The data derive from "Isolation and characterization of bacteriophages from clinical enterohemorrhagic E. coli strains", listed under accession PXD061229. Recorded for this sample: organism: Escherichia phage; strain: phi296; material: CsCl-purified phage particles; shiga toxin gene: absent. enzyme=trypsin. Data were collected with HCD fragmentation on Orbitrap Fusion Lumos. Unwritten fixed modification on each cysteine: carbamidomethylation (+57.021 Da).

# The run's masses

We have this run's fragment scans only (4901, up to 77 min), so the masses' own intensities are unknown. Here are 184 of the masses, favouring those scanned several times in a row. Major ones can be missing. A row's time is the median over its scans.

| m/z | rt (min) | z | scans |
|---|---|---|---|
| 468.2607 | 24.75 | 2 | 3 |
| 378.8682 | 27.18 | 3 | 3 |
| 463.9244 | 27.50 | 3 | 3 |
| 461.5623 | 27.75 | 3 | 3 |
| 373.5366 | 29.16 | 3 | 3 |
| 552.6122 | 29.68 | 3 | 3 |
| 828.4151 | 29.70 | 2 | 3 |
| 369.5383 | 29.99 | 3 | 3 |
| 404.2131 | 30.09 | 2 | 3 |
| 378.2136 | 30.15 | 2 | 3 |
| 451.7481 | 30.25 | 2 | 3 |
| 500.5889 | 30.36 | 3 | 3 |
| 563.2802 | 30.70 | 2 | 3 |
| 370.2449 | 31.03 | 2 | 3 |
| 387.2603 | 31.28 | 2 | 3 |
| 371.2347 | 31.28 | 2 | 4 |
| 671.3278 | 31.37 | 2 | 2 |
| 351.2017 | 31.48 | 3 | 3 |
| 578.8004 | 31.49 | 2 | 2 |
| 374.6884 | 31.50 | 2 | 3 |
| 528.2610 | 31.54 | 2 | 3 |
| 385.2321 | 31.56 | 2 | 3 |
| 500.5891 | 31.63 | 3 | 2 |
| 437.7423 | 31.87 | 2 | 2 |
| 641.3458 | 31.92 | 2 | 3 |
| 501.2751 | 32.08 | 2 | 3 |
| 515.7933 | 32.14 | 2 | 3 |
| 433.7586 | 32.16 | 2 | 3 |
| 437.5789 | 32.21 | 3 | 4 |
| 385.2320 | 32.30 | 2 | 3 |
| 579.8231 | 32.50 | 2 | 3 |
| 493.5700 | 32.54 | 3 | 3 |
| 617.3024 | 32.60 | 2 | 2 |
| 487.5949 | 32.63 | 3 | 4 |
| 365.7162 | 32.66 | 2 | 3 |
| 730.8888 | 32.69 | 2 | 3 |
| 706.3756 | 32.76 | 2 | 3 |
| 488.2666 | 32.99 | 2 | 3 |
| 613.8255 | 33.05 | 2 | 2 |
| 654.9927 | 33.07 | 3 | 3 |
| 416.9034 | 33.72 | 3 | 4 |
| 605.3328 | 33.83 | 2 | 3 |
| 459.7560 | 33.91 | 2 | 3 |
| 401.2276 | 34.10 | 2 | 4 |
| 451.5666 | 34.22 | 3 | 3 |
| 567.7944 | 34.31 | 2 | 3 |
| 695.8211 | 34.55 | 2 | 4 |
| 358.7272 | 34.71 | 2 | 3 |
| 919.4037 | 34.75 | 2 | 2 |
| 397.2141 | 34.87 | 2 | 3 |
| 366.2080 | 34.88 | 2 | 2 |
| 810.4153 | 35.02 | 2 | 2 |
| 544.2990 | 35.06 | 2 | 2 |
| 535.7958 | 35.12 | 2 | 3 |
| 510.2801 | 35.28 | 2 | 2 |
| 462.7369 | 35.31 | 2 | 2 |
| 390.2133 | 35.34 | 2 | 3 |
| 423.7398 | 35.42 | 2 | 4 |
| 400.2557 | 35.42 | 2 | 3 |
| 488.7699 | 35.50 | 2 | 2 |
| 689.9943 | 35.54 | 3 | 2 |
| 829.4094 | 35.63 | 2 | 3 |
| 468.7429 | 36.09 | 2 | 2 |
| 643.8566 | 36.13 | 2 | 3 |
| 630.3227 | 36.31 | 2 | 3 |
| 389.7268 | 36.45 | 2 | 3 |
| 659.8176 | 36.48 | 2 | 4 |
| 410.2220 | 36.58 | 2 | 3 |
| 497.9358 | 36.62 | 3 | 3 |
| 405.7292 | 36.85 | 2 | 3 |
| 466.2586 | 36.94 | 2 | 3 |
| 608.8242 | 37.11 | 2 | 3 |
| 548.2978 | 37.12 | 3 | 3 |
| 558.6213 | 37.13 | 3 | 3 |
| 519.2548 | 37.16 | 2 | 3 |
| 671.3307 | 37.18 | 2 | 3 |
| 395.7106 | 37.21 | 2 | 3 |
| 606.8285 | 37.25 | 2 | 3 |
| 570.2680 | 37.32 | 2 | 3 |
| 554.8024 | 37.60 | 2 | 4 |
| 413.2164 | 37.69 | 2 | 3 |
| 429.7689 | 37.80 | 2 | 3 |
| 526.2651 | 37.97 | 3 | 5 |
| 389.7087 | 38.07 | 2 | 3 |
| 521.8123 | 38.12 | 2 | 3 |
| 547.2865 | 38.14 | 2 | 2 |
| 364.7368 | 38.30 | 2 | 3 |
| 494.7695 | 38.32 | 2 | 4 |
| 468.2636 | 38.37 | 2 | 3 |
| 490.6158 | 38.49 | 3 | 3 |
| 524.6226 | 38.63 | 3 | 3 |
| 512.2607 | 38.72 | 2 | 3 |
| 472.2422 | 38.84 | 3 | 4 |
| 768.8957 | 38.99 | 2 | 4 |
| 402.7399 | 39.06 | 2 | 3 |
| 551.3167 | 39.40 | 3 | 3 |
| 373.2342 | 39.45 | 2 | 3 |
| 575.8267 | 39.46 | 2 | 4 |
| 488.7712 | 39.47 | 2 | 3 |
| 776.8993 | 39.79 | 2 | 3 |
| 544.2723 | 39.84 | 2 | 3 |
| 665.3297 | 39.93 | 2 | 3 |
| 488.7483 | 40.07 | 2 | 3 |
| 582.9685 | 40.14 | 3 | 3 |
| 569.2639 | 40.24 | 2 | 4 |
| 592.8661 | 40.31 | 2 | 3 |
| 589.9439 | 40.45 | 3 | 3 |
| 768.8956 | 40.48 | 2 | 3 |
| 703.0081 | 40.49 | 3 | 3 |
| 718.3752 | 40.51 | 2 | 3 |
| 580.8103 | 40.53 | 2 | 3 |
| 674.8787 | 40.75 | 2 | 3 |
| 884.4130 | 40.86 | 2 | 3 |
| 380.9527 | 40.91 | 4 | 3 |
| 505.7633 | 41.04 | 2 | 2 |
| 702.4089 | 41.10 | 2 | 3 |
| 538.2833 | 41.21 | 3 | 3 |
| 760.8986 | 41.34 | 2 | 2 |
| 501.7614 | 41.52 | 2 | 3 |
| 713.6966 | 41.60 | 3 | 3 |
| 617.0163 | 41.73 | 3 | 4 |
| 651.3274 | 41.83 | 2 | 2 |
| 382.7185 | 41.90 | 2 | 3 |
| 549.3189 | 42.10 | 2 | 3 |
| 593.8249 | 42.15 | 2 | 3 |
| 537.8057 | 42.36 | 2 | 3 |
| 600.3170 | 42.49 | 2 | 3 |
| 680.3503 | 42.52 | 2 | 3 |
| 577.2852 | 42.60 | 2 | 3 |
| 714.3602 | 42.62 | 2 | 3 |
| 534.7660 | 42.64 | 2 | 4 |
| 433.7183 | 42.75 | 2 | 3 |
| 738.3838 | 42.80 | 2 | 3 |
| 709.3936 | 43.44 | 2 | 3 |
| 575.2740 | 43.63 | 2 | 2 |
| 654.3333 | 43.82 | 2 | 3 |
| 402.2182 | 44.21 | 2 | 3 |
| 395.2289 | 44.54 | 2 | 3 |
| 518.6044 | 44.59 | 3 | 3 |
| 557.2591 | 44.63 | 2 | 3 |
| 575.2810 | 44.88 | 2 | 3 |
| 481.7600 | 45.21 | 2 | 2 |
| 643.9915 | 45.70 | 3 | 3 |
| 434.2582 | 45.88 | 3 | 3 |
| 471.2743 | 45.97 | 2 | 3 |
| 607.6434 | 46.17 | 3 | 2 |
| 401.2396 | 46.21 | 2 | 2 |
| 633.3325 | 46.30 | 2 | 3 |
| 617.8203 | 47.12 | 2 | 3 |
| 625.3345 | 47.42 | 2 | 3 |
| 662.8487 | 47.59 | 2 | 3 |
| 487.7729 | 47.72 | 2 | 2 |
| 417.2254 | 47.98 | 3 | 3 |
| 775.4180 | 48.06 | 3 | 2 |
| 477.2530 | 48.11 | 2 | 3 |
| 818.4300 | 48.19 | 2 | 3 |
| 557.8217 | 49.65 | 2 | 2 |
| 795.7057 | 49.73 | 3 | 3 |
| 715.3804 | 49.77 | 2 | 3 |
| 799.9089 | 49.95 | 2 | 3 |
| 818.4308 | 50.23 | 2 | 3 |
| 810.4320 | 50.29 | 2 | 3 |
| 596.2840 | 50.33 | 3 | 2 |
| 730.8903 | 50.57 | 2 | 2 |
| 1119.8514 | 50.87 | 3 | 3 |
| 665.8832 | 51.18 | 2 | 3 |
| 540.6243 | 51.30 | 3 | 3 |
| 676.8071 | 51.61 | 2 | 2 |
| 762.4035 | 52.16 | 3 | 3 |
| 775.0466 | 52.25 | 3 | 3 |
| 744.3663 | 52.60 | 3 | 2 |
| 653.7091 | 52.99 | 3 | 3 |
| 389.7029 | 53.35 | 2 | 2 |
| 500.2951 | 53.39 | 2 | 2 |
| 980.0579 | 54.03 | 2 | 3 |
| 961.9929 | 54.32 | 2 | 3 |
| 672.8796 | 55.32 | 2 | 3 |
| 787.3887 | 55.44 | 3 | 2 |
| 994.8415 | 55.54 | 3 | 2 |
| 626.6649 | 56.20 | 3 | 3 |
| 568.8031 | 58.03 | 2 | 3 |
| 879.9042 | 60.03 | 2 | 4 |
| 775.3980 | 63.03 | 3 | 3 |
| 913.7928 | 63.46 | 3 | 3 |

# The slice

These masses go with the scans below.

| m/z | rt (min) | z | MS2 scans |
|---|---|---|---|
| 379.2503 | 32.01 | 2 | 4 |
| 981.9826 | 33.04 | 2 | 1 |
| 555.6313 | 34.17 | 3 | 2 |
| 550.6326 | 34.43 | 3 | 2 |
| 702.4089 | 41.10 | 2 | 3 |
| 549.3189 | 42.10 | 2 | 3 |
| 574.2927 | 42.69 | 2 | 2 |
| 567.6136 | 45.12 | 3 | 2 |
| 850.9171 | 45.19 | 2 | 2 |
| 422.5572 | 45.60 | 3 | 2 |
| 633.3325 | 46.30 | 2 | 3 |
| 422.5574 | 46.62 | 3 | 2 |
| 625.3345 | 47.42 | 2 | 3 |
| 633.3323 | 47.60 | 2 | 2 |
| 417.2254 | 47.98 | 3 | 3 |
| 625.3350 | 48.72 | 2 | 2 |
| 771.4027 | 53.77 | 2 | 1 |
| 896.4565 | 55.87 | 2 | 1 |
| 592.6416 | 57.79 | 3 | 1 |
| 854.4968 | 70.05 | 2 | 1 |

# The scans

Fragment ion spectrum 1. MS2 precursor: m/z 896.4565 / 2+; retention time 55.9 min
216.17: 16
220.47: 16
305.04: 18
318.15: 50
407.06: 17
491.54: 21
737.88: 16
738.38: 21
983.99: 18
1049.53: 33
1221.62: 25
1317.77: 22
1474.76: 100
Assigned peaks: 1049.53 y10, 1221.62 y12 +AT, 1474.76 y15 +PGV, 737.88 y15²⁺, 318.15 b3 +M[+15.9949]GL, 738.38 y15²⁺+i
Match: M[+15.9949]GLPGVATVQDIFAGGSR [tentative]

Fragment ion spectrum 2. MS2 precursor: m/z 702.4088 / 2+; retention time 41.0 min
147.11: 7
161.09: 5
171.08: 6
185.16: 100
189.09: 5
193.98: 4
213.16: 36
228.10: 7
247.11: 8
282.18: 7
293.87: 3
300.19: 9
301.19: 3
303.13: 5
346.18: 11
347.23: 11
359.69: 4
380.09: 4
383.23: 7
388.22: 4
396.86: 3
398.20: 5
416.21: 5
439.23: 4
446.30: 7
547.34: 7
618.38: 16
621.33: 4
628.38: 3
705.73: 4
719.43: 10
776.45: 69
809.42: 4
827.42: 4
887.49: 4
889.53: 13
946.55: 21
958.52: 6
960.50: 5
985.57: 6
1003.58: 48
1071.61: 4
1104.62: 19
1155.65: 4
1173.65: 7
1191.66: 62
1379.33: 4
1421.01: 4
Assigned peaks: 147.11 y1 +K, 347.23 y3 +SI, 446.30 y4 +V, 547.34 y5 +T, 618.38 y6 +A, 719.43 y7 +T, 776.45 y8 +G, 889.53 y9 +L, 946.55 y10 +G, 1003.58 y11 +G, 1104.62 y12 +T, 1191.66 y13 +S, 213.16 b2 +LV, 300.19 b3 +S, 958.52 b11, 985.57 y11-H2O, 1173.65 y13-H2O, 282.18 b3-H2O, 383.23 b4-H2O, 185.16 a2, 161.09 int. ST-CO, 171.08 int. ST-H2O, 189.09 int. ST, 303.13 int. STGG
Match: LVSTGGLGTATVSIK [firm]

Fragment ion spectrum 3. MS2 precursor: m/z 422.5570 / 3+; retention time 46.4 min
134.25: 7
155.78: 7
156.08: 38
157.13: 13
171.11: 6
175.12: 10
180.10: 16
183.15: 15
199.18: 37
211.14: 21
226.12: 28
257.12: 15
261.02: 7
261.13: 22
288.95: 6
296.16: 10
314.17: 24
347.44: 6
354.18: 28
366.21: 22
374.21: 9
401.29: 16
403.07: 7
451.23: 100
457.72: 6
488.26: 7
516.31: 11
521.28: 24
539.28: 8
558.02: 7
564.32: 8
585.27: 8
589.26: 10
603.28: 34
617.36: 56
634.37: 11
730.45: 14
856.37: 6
Assigned peaks: 156.08 y1 +H, 257.12 y2 +T, 354.18 y3 +P, 451.23 y4 +P, 226.12 y4²⁺, 564.32 y5 +L, 261.13 b2 +IM[+15.9949], 374.21 b3 +I, 488.26 b4 +N, 603.28 b5 +D, 539.28 b5-CH4SO, 585.27 b5-H2O, 183.15 int. LP-CO, 211.14 int. LP, 296.16 int. PPT
Match: IM[+15.9949]INDVLPPTH [firm]

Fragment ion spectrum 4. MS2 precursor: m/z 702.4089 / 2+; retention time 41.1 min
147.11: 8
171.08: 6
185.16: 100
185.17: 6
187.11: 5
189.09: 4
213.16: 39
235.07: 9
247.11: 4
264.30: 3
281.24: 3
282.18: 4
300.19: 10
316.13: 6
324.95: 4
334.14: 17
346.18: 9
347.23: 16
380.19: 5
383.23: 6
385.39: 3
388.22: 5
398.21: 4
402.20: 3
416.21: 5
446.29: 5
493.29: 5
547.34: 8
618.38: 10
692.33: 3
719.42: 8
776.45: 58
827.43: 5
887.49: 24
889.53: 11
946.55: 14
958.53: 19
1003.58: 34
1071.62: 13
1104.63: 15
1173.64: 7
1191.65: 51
Same precursor as scan 2 and at about the same time. The peaks in common include that scan's y6, y7, y8, y9, y10, y11, y12 and y13.
Assigned peaks: 147.11 y1 +K, 347.23 y3 +SI, 446.29 y4 +V, 547.34 y5 +T, 618.38 y6 +A, 719.42 y7 +T, 776.45 y8 +G, 889.53 y9 +L, 946.55 y10 +G, 1003.58 y11 +G, 1104.63 y12 +T, 1191.65 y13 +S, 213.16 b2 +LV, 300.19 b3 +S, 493.29 y11-H2O²⁺, 1173.64 y13-H2O, 282.18 b3-H2O, 383.23 b4-H2O, 185.16 a2, 171.08 int. ST-H2O, 187.11 int. VS, 189.09 int. ST
Match: LVSTGGLGTATVSIK [firm]

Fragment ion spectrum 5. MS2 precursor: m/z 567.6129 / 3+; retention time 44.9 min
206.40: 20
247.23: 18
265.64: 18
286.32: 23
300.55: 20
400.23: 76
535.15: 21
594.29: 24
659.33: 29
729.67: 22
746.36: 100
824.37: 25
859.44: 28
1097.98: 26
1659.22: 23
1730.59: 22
Assigned peaks: 400.23 y4, 659.33 y6 +CV, 746.36 y7 +S, 859.44 y8 +L, 594.29 b7-H2O, 824.37 b9-H2O
Match: PDAGASLETLSCVPGAR [fair] or PDAGASLETISCVPGAR [speculative]
Leucine and isoleucine cannot be told apart here.

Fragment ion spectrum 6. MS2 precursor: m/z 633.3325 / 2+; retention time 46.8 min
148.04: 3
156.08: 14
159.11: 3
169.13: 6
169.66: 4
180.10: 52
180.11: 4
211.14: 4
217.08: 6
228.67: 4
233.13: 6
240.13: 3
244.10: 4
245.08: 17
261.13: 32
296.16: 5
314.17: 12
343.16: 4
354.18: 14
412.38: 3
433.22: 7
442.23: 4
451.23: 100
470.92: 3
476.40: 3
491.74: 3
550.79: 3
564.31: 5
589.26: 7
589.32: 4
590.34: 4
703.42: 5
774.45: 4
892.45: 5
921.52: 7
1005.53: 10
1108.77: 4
Same neutral mass as scan 3, at another charge and at about the same time. The peaks in common include scan 3's b2, y1, y3, y4 and y5.
Assigned peaks: 156.08 y1 +H, 354.18 y3 +PT, 451.23 y4 +P, 564.31 y5 +L, 892.45 y8 +NDV, 1005.53 y9 +I, 261.13 b2 +IM[+15.9949], 433.22 y4-H2O, 233.13 a2, 211.14 int. LP, 296.16 int. PPT, 343.16 int. IND, 442.23 int. INDV
Match: IM[+15.9949]INDVLPPTH [firm]

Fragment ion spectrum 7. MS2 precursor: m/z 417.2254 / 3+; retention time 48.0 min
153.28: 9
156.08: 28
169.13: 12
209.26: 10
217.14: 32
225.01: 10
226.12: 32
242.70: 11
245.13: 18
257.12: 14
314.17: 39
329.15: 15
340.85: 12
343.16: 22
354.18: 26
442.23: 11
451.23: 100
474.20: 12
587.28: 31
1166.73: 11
Against scan 3, this peptide measures about 15.99 Da lighter. Shared peaks include that scan's y1, y2, y3, y4 and y4²⁺. Moved by the same mass: scan 3's b2 to 245.13, b5 to 587.28.
Assigned peaks: 156.08 y1 +H, 257.12 y2 +T, 354.18 y3 +P, 451.23 y4 +P, 226.12 y4²⁺, 245.13 b2 +IM, 587.28 b5 +IND, 217.14 a2, 329.15 int. NDV, 343.16 int. IND, 442.23 int. INDV, 474.20 int. MIND
Match: IMINDVLPPTH [firm]

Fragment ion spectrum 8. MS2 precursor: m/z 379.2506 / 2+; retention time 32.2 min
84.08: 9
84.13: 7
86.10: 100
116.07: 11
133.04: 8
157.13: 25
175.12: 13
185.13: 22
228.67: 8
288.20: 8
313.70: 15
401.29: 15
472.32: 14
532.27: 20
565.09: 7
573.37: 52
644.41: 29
Assigned peaks: 175.12 y1 +R, 288.20 y2 +L, 401.29 y3 +I, 472.32 y4 +A, 573.37 y5 +T, 644.41 y6 +A, 185.13 b2 +LA, 313.70 y6-H2O²⁺, 157.13 a2, 86.10 L/I immonium
Match: LATAILR [firm]

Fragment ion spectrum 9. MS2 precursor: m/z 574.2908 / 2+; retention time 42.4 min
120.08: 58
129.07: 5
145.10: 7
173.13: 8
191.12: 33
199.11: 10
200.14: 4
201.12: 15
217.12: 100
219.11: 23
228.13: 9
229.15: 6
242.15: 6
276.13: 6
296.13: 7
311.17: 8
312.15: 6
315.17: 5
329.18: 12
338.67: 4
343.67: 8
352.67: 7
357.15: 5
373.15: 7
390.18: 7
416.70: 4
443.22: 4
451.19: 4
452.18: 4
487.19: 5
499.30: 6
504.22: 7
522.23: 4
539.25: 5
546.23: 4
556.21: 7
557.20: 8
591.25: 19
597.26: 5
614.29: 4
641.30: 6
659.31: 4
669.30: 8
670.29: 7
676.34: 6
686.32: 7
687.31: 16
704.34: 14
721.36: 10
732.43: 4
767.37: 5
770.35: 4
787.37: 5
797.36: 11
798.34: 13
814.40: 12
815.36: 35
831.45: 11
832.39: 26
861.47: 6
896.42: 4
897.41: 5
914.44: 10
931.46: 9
Assigned peaks: 217.12 y2 +TP, 219.11 b2 +FA, 276.13 b3 +G, 390.18 b4 +N, 504.22 b5 +N, 591.25 b6 +S, 704.34 b7 +L, 832.39 b8 +Q, 931.46 b9 +V, 199.11 y2-H2O, 373.15 b4-NH3, 487.19 b5-NH3, 686.32 b7-H2O, 687.31 b7-NH3, 815.36 b8-NH3, 914.44 b9-NH3, 191.12 a2, 676.34 a7, 129.07 int. AG, 173.13 int. SL-CO, 200.14 int. QV-CO, 201.12 int. SL, 228.13 int. QV, 242.15 int. LQ, 311.17 int. SLQ-H2O, 315.17 int. NSL, 329.18 int. SLQ, 357.15 int. AGNN, 443.22 int. NSLQ, 120.08 F immonium
Match: FAGNNSLQVTP [fair] or FAGNNSIQVTP [speculative]
Leucine and isoleucine cannot be told apart here.

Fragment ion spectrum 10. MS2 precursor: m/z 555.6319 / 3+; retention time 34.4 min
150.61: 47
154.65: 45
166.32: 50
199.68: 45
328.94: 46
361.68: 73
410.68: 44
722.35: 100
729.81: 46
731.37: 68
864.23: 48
Assigned peaks: 722.35 y6, 361.68 y6²⁺, 731.37 b6
Match: KIM[+15.9949]INDVLPPTHDR [tentative]

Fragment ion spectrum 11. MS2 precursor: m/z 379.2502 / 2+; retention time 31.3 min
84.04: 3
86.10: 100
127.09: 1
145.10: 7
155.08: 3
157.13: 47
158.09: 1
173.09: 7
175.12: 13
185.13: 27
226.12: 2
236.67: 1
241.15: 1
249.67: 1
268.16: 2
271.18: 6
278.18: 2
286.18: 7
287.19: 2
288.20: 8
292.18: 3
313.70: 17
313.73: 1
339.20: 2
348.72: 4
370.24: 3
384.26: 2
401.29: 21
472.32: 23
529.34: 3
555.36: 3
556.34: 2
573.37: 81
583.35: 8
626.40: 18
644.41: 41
The same precursor as scan 8. Shared peaks include that scan's b2, y1, y2, y3, y4, y5 and y6.
Assigned peaks: 175.12 y1 +R, 288.20 y2 +L, 401.29 y3 +I, 472.32 y4 +A, 236.67 y4²⁺, 573.37 y5 +T, 287.19 y5²⁺, 644.41 y6 +A, 185.13 b2 +LA, 286.18 b3 +T, 158.09 y1-NH3, 271.18 y2-NH3, 384.26 y3-NH3, 555.36 y5-H2O, 556.34 y5-NH3, 278.18 y5-H2O²⁺, 626.40 y6-H2O, 313.70 y6-H2O²⁺, 268.16 b3-H2O, 339.20 b4-H2O, 157.13 a2, 370.24 precursor-H2O²⁺, 145.10 int. AT-CO, 155.08 int. AT-H2O, 173.09 int. AT, 86.10 L/I immonium
Match: LATAILR [firm]

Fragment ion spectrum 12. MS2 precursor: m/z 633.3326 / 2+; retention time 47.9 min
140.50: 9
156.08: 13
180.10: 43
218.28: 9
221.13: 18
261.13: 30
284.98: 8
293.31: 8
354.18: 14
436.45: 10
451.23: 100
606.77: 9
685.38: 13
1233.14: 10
The same precursor as scan 6. Shared peaks include that scan's b2, y1, y3 and y4.
Assigned peaks: 156.08 y1 +H, 354.18 y3 +PT, 451.23 y4 +P, 261.13 b2 +IM[+15.9949]
Match: IM[+15.9949]INDVLPPTH [good]

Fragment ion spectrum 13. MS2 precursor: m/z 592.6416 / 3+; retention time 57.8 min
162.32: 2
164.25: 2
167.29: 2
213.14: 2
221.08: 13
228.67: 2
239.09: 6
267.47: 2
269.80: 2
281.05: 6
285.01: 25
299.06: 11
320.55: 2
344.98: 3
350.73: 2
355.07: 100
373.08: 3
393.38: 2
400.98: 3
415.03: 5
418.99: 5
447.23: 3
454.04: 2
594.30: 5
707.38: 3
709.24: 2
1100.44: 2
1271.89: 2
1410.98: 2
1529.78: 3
Assigned peaks: 447.23 y5, 594.30 y6 +F, 707.38 y7 +I
Match: MGLPGVATVQDIFAGGSR [tentative]

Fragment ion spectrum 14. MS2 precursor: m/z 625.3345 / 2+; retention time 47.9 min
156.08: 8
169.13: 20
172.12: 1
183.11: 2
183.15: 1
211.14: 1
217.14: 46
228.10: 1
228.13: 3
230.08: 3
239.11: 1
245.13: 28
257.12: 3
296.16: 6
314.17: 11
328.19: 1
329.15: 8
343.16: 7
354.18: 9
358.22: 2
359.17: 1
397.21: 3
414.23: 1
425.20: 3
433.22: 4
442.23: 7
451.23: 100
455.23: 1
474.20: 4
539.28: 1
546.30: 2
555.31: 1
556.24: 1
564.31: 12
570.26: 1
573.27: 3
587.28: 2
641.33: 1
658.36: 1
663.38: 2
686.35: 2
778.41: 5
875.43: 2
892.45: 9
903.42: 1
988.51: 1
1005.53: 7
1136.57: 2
The same neutral mass as scan 7, at another charge and at about the same time. Recurring here: that scan's b2, b5, y1, y2, y3 and y4.
Assigned peaks: 156.08 y1 +H, 257.12 y2 +T, 354.18 y3 +P, 451.23 y4 +P, 564.31 y5 +L, 663.38 y6 +V, 778.41 y7 +D, 892.45 y8 +N, 1005.53 y9 +I, 1136.57 y10 +M, 245.13 b2 +IM, 358.22 b3 +I, 587.28 b5 +ND, 686.35 b6 +V, 239.11 y2-H2O, 433.22 y4-H2O, 546.30 y5-H2O, 875.43 y8-NH3, 988.51 y9-NH3, 455.23 b4-NH3, 570.26 b5-NH3, 217.14 a2, 658.36 a6, 183.15 int. LP-CO, 211.14 int. LP, 228.13 int. IN, 230.08 int. ND, 296.16 int. PPT, 328.19 int. DVL, 329.15 int. NDV, 343.16 int. IND, 359.17 int. MIN, 442.23 int. INDV, 474.20 int. MIND
Match: IMINDVLPPTH [firm]

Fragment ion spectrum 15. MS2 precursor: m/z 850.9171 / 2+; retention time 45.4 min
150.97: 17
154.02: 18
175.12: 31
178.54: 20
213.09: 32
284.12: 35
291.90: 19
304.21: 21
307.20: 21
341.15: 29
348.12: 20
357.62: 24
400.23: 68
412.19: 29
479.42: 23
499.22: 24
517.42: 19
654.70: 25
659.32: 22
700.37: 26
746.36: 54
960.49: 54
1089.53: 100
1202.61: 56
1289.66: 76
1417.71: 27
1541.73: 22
Assigned peaks: 175.12 y1 +R, 400.23 y4 +PGA, 659.32 y6 +CV, 746.36 y7 +S, 960.49 y9 +TL, 1089.53 y10 +E, 1202.61 y11 +L, 1289.66 y12 +S, 1417.71 y14 +GA, 213.09 b2 +PD, 284.12 b3 +A, 341.15 b4 +G, 412.19 b5 +A, 499.22 b6 +S
Match: PDAGASLETLSCVPGAR [fair] or PDAGASLETISCVPGAR [speculative]
Leucine and isoleucine cannot be told apart here.

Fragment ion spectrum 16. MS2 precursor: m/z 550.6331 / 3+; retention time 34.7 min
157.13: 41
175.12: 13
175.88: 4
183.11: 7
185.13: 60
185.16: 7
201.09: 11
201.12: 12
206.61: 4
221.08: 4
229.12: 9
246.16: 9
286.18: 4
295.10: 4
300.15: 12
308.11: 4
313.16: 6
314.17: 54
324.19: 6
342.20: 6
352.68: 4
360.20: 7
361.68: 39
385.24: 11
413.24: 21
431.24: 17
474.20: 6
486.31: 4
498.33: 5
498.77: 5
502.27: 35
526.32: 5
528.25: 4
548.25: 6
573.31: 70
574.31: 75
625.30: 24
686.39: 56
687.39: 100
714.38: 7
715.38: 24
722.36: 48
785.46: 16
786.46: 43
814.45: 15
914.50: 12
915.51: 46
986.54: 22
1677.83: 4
Assigned peaks: 175.12 y1 +R, 528.25 y4 +THD, 625.30 y5 +P, 313.16 y5²⁺, 722.36 y6 +P, 361.68 y6²⁺, 486.31 b4, 715.38 b6 +ND, 814.45 b7 +V, 352.68 y6-H2O²⁺
Match: KIMINDVLPPTHDR selected as M+1 [firm]

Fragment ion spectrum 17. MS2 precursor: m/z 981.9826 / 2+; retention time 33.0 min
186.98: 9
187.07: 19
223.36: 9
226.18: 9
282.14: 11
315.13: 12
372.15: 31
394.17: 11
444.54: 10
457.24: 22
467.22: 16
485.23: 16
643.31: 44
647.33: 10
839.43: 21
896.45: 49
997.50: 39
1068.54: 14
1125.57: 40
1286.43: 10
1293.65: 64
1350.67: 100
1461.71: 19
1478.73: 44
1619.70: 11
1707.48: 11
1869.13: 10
Assigned peaks: 643.31 y6, 839.43 y8 +PV, 896.45 y9 +G, 997.50 y10 +T, 1068.54 y11 +A, 1125.57 y12 +G, 1293.65 y14 +PA, 647.33 y14²⁺, 1350.67 y15 +G, 1478.73 y16 +Q, 187.07 b2 +GE, 315.13 b3 +Q, 372.15 b4 +G, 485.23 b5 +I, 1461.71 y16-NH3, 467.22 b5-H2O, 457.24 a5
Match: GEQGIQGPAGATGPVGPQGER [firm]

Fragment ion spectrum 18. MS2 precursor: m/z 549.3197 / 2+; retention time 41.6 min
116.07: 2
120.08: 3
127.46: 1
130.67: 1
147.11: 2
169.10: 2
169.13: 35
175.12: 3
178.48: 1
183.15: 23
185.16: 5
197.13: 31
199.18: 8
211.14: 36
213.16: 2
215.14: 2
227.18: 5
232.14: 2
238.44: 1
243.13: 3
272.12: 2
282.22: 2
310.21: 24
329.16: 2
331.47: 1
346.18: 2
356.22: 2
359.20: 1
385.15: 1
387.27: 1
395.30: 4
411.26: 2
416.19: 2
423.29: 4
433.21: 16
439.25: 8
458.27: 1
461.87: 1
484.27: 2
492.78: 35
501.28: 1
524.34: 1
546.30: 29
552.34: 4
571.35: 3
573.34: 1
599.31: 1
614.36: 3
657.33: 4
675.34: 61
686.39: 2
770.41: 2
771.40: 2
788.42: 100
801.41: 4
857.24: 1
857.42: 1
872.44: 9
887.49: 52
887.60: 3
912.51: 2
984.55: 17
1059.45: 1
Assigned peaks: 175.12 y1 +R, 232.14 y2 +G, 346.18 y3 +N, 433.21 y4 +S, 546.30 y5 +L, 675.34 y6 +E, 788.42 y7 +I, 887.49 y8 +V, 984.55 y9 +P, 492.78 y9²⁺, 211.14 b2 +LP, 310.21 b3 +V, 423.29 b4 +I, 552.34 b5 +E, 329.16 y3-NH3, 416.19 y4-NH3, 657.33 y6-H2O, 770.41 y7-H2O, 771.40 y7-NH3, 183.15 a2, 282.22 a3, 395.30 a4, 524.34 a5, 169.13 int. PV-CO, 185.16 int. VI-CO, 197.13 int. PV, 213.16 int. VI, 215.14 int. IE-CO, 243.13 int. IE, 356.22 int. IEL, 439.25 int. PVIE
Match: LPVIELSNGR [firm]

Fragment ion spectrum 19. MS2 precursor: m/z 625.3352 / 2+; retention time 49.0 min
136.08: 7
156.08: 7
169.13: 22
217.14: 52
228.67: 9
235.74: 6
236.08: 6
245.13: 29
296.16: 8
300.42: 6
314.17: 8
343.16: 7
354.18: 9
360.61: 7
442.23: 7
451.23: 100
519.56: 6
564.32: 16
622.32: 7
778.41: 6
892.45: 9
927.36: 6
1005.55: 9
Same precursor as scan 14. Shared peaks include that scan's b2, y1, y3, y4, y5, y7, y8 and y9.
Assigned peaks: 156.08 y1 +H, 354.18 y3 +PT, 451.23 y4 +P, 564.32 y5 +L, 778.41 y7 +DV, 892.45 y8 +N, 1005.55 y9 +I, 245.13 b2 +IM, 217.14 a2, 296.16 int. PPT, 343.16 int. IND, 442.23 int. INDV
Match: IMINDVLPPTH [firm]

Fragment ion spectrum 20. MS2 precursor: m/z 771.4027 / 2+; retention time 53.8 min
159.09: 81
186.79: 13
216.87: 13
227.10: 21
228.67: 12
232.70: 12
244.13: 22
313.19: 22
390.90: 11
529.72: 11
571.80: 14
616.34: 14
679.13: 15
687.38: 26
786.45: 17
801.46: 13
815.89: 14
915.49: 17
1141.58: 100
Assigned peaks: 616.34 y6, 687.38 y7 +A, 786.45 y8 +V, 915.49 y9 +E, 1141.58 y11 +PE, 227.10 int. PE, 313.19 int. AGAL, 159.09 W immonium
Match: LTWPEEVAAGALER [good]

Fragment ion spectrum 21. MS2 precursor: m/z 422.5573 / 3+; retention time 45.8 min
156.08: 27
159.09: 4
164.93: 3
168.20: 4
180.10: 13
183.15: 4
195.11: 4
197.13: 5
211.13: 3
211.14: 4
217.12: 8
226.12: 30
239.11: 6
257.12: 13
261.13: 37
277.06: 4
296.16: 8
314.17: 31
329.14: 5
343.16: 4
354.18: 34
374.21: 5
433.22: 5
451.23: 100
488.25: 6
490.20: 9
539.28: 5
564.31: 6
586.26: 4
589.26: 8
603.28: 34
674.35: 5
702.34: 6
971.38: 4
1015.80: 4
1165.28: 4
Same neutral mass as scan 6, at another charge. Recurring here: scan 6's b2, y1, y3, y4 and y5.
Assigned peaks: 156.08 y1 +H, 257.12 y2 +T, 354.18 y3 +P, 451.23 y4 +P, 226.12 y4²⁺, 564.31 y5 +L, 261.13 b2 +IM[+15.9949], 374.21 b3 +I, 488.25 b4 +N, 603.28 b5 +D, 702.34 b6 +V, 239.11 y2-H2O, 433.22 y4-H2O, 197.13 b2-CH4SO, 539.28 b5-CH4SO, 586.26 b5-NH3, 674.35 a6, 183.15 int. LP-CO, 195.11 int. PP, 211.14 int. LP, 296.16 int. PPT, 329.14 int. NDV, 343.16 int. IND, 490.20 int. M[+15.9949]IND
Match: IM[+15.9949]INDVLPPTH [firm]

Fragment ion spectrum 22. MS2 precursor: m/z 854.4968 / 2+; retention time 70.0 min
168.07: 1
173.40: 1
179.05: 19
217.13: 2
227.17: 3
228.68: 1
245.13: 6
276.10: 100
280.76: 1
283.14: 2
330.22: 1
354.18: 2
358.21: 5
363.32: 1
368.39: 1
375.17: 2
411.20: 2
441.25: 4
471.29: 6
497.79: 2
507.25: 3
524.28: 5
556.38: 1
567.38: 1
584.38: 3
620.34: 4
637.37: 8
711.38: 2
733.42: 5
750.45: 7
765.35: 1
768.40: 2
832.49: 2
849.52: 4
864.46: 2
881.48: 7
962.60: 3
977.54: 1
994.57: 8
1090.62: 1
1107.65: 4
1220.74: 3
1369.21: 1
Assigned peaks: 179.05 y1 +C, 276.10 y2 +P, 375.17 y3 +V, 227.17 b2 +LL, 471.29 b4 +PF, 584.38 b5 +I, 994.57 b10, 1107.65 b11 +I, 1220.74 b12 +L, 977.54 b10-NH3, 1090.62 b11-NH3, 217.13 int. PF-CO, 245.13 int. PF, 283.14 int. PAN, 354.18 int. PANA, 358.21 int. LPF, 411.20 int. PANAG, 524.28 int. PANAGI
Match: LLPFIPANAGILLVPC [firm]

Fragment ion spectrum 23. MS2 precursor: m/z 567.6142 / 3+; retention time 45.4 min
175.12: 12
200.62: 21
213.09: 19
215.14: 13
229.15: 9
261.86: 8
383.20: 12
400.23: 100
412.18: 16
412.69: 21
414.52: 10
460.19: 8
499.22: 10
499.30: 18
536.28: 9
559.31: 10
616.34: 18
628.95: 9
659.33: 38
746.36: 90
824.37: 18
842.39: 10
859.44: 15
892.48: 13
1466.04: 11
Assigned peaks: 175.12 y1 +R, 400.23 y4 +PGA, 200.62 y4²⁺, 499.30 y5 +V, 659.33 y6 +C, 746.36 y7 +S, 859.44 y8 +L, 213.09 b2 +PD, 412.18 b5 +AGA, 499.22 b6 +S, 842.39 b9 +LET, 383.20 y4-NH3, 824.37 b9-H2O, 215.14 int. TL
Match: PDAGASLETLSCVPGAR [fair] or PDAGASLETISCVPGAR [speculative]
Leucine and isoleucine cannot be told apart here.

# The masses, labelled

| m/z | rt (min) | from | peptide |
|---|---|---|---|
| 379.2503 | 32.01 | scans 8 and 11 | LATAILR |
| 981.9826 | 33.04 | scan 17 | GEQGIQGPAGATGPVGPQGER |
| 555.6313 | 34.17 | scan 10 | KIM[+15.9949]INDVLPPTHDR (uncertain) |
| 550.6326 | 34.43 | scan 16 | KIMINDVLPPTHDR selected as M+1 |
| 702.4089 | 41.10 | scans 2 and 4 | LVSTGGLGTATVSIK |
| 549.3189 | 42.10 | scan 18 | LPVIELSNGR |
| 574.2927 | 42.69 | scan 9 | FAGNNSLQVTP (I or L uncertain) |
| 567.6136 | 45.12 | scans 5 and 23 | PDAGASLETLSCVPGAR (I or L uncertain) |
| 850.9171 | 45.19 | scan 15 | PDAGASLETLSCVPGAR (I or L uncertain) |
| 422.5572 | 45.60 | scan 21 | IM[+15.9949]INDVLPPTH |
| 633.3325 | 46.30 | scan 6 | IM[+15.9949]INDVLPPTH |
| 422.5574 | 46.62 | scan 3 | IM[+15.9949]INDVLPPTH |
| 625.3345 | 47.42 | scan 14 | IMINDVLPPTH |
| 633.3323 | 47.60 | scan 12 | IM[+15.9949]INDVLPPTH |
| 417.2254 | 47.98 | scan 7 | IMINDVLPPTH |
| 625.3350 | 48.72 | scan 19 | IMINDVLPPTH |
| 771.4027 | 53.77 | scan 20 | LTWPEEVAAGALER |
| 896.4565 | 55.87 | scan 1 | M[+15.9949]GLPGVATVQDIFAGGSR (uncertain) |
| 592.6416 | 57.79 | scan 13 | MGLPGVATVQDIFAGGSR (uncertain) |
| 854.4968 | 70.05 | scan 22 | LLPFIPANAGILLVPC |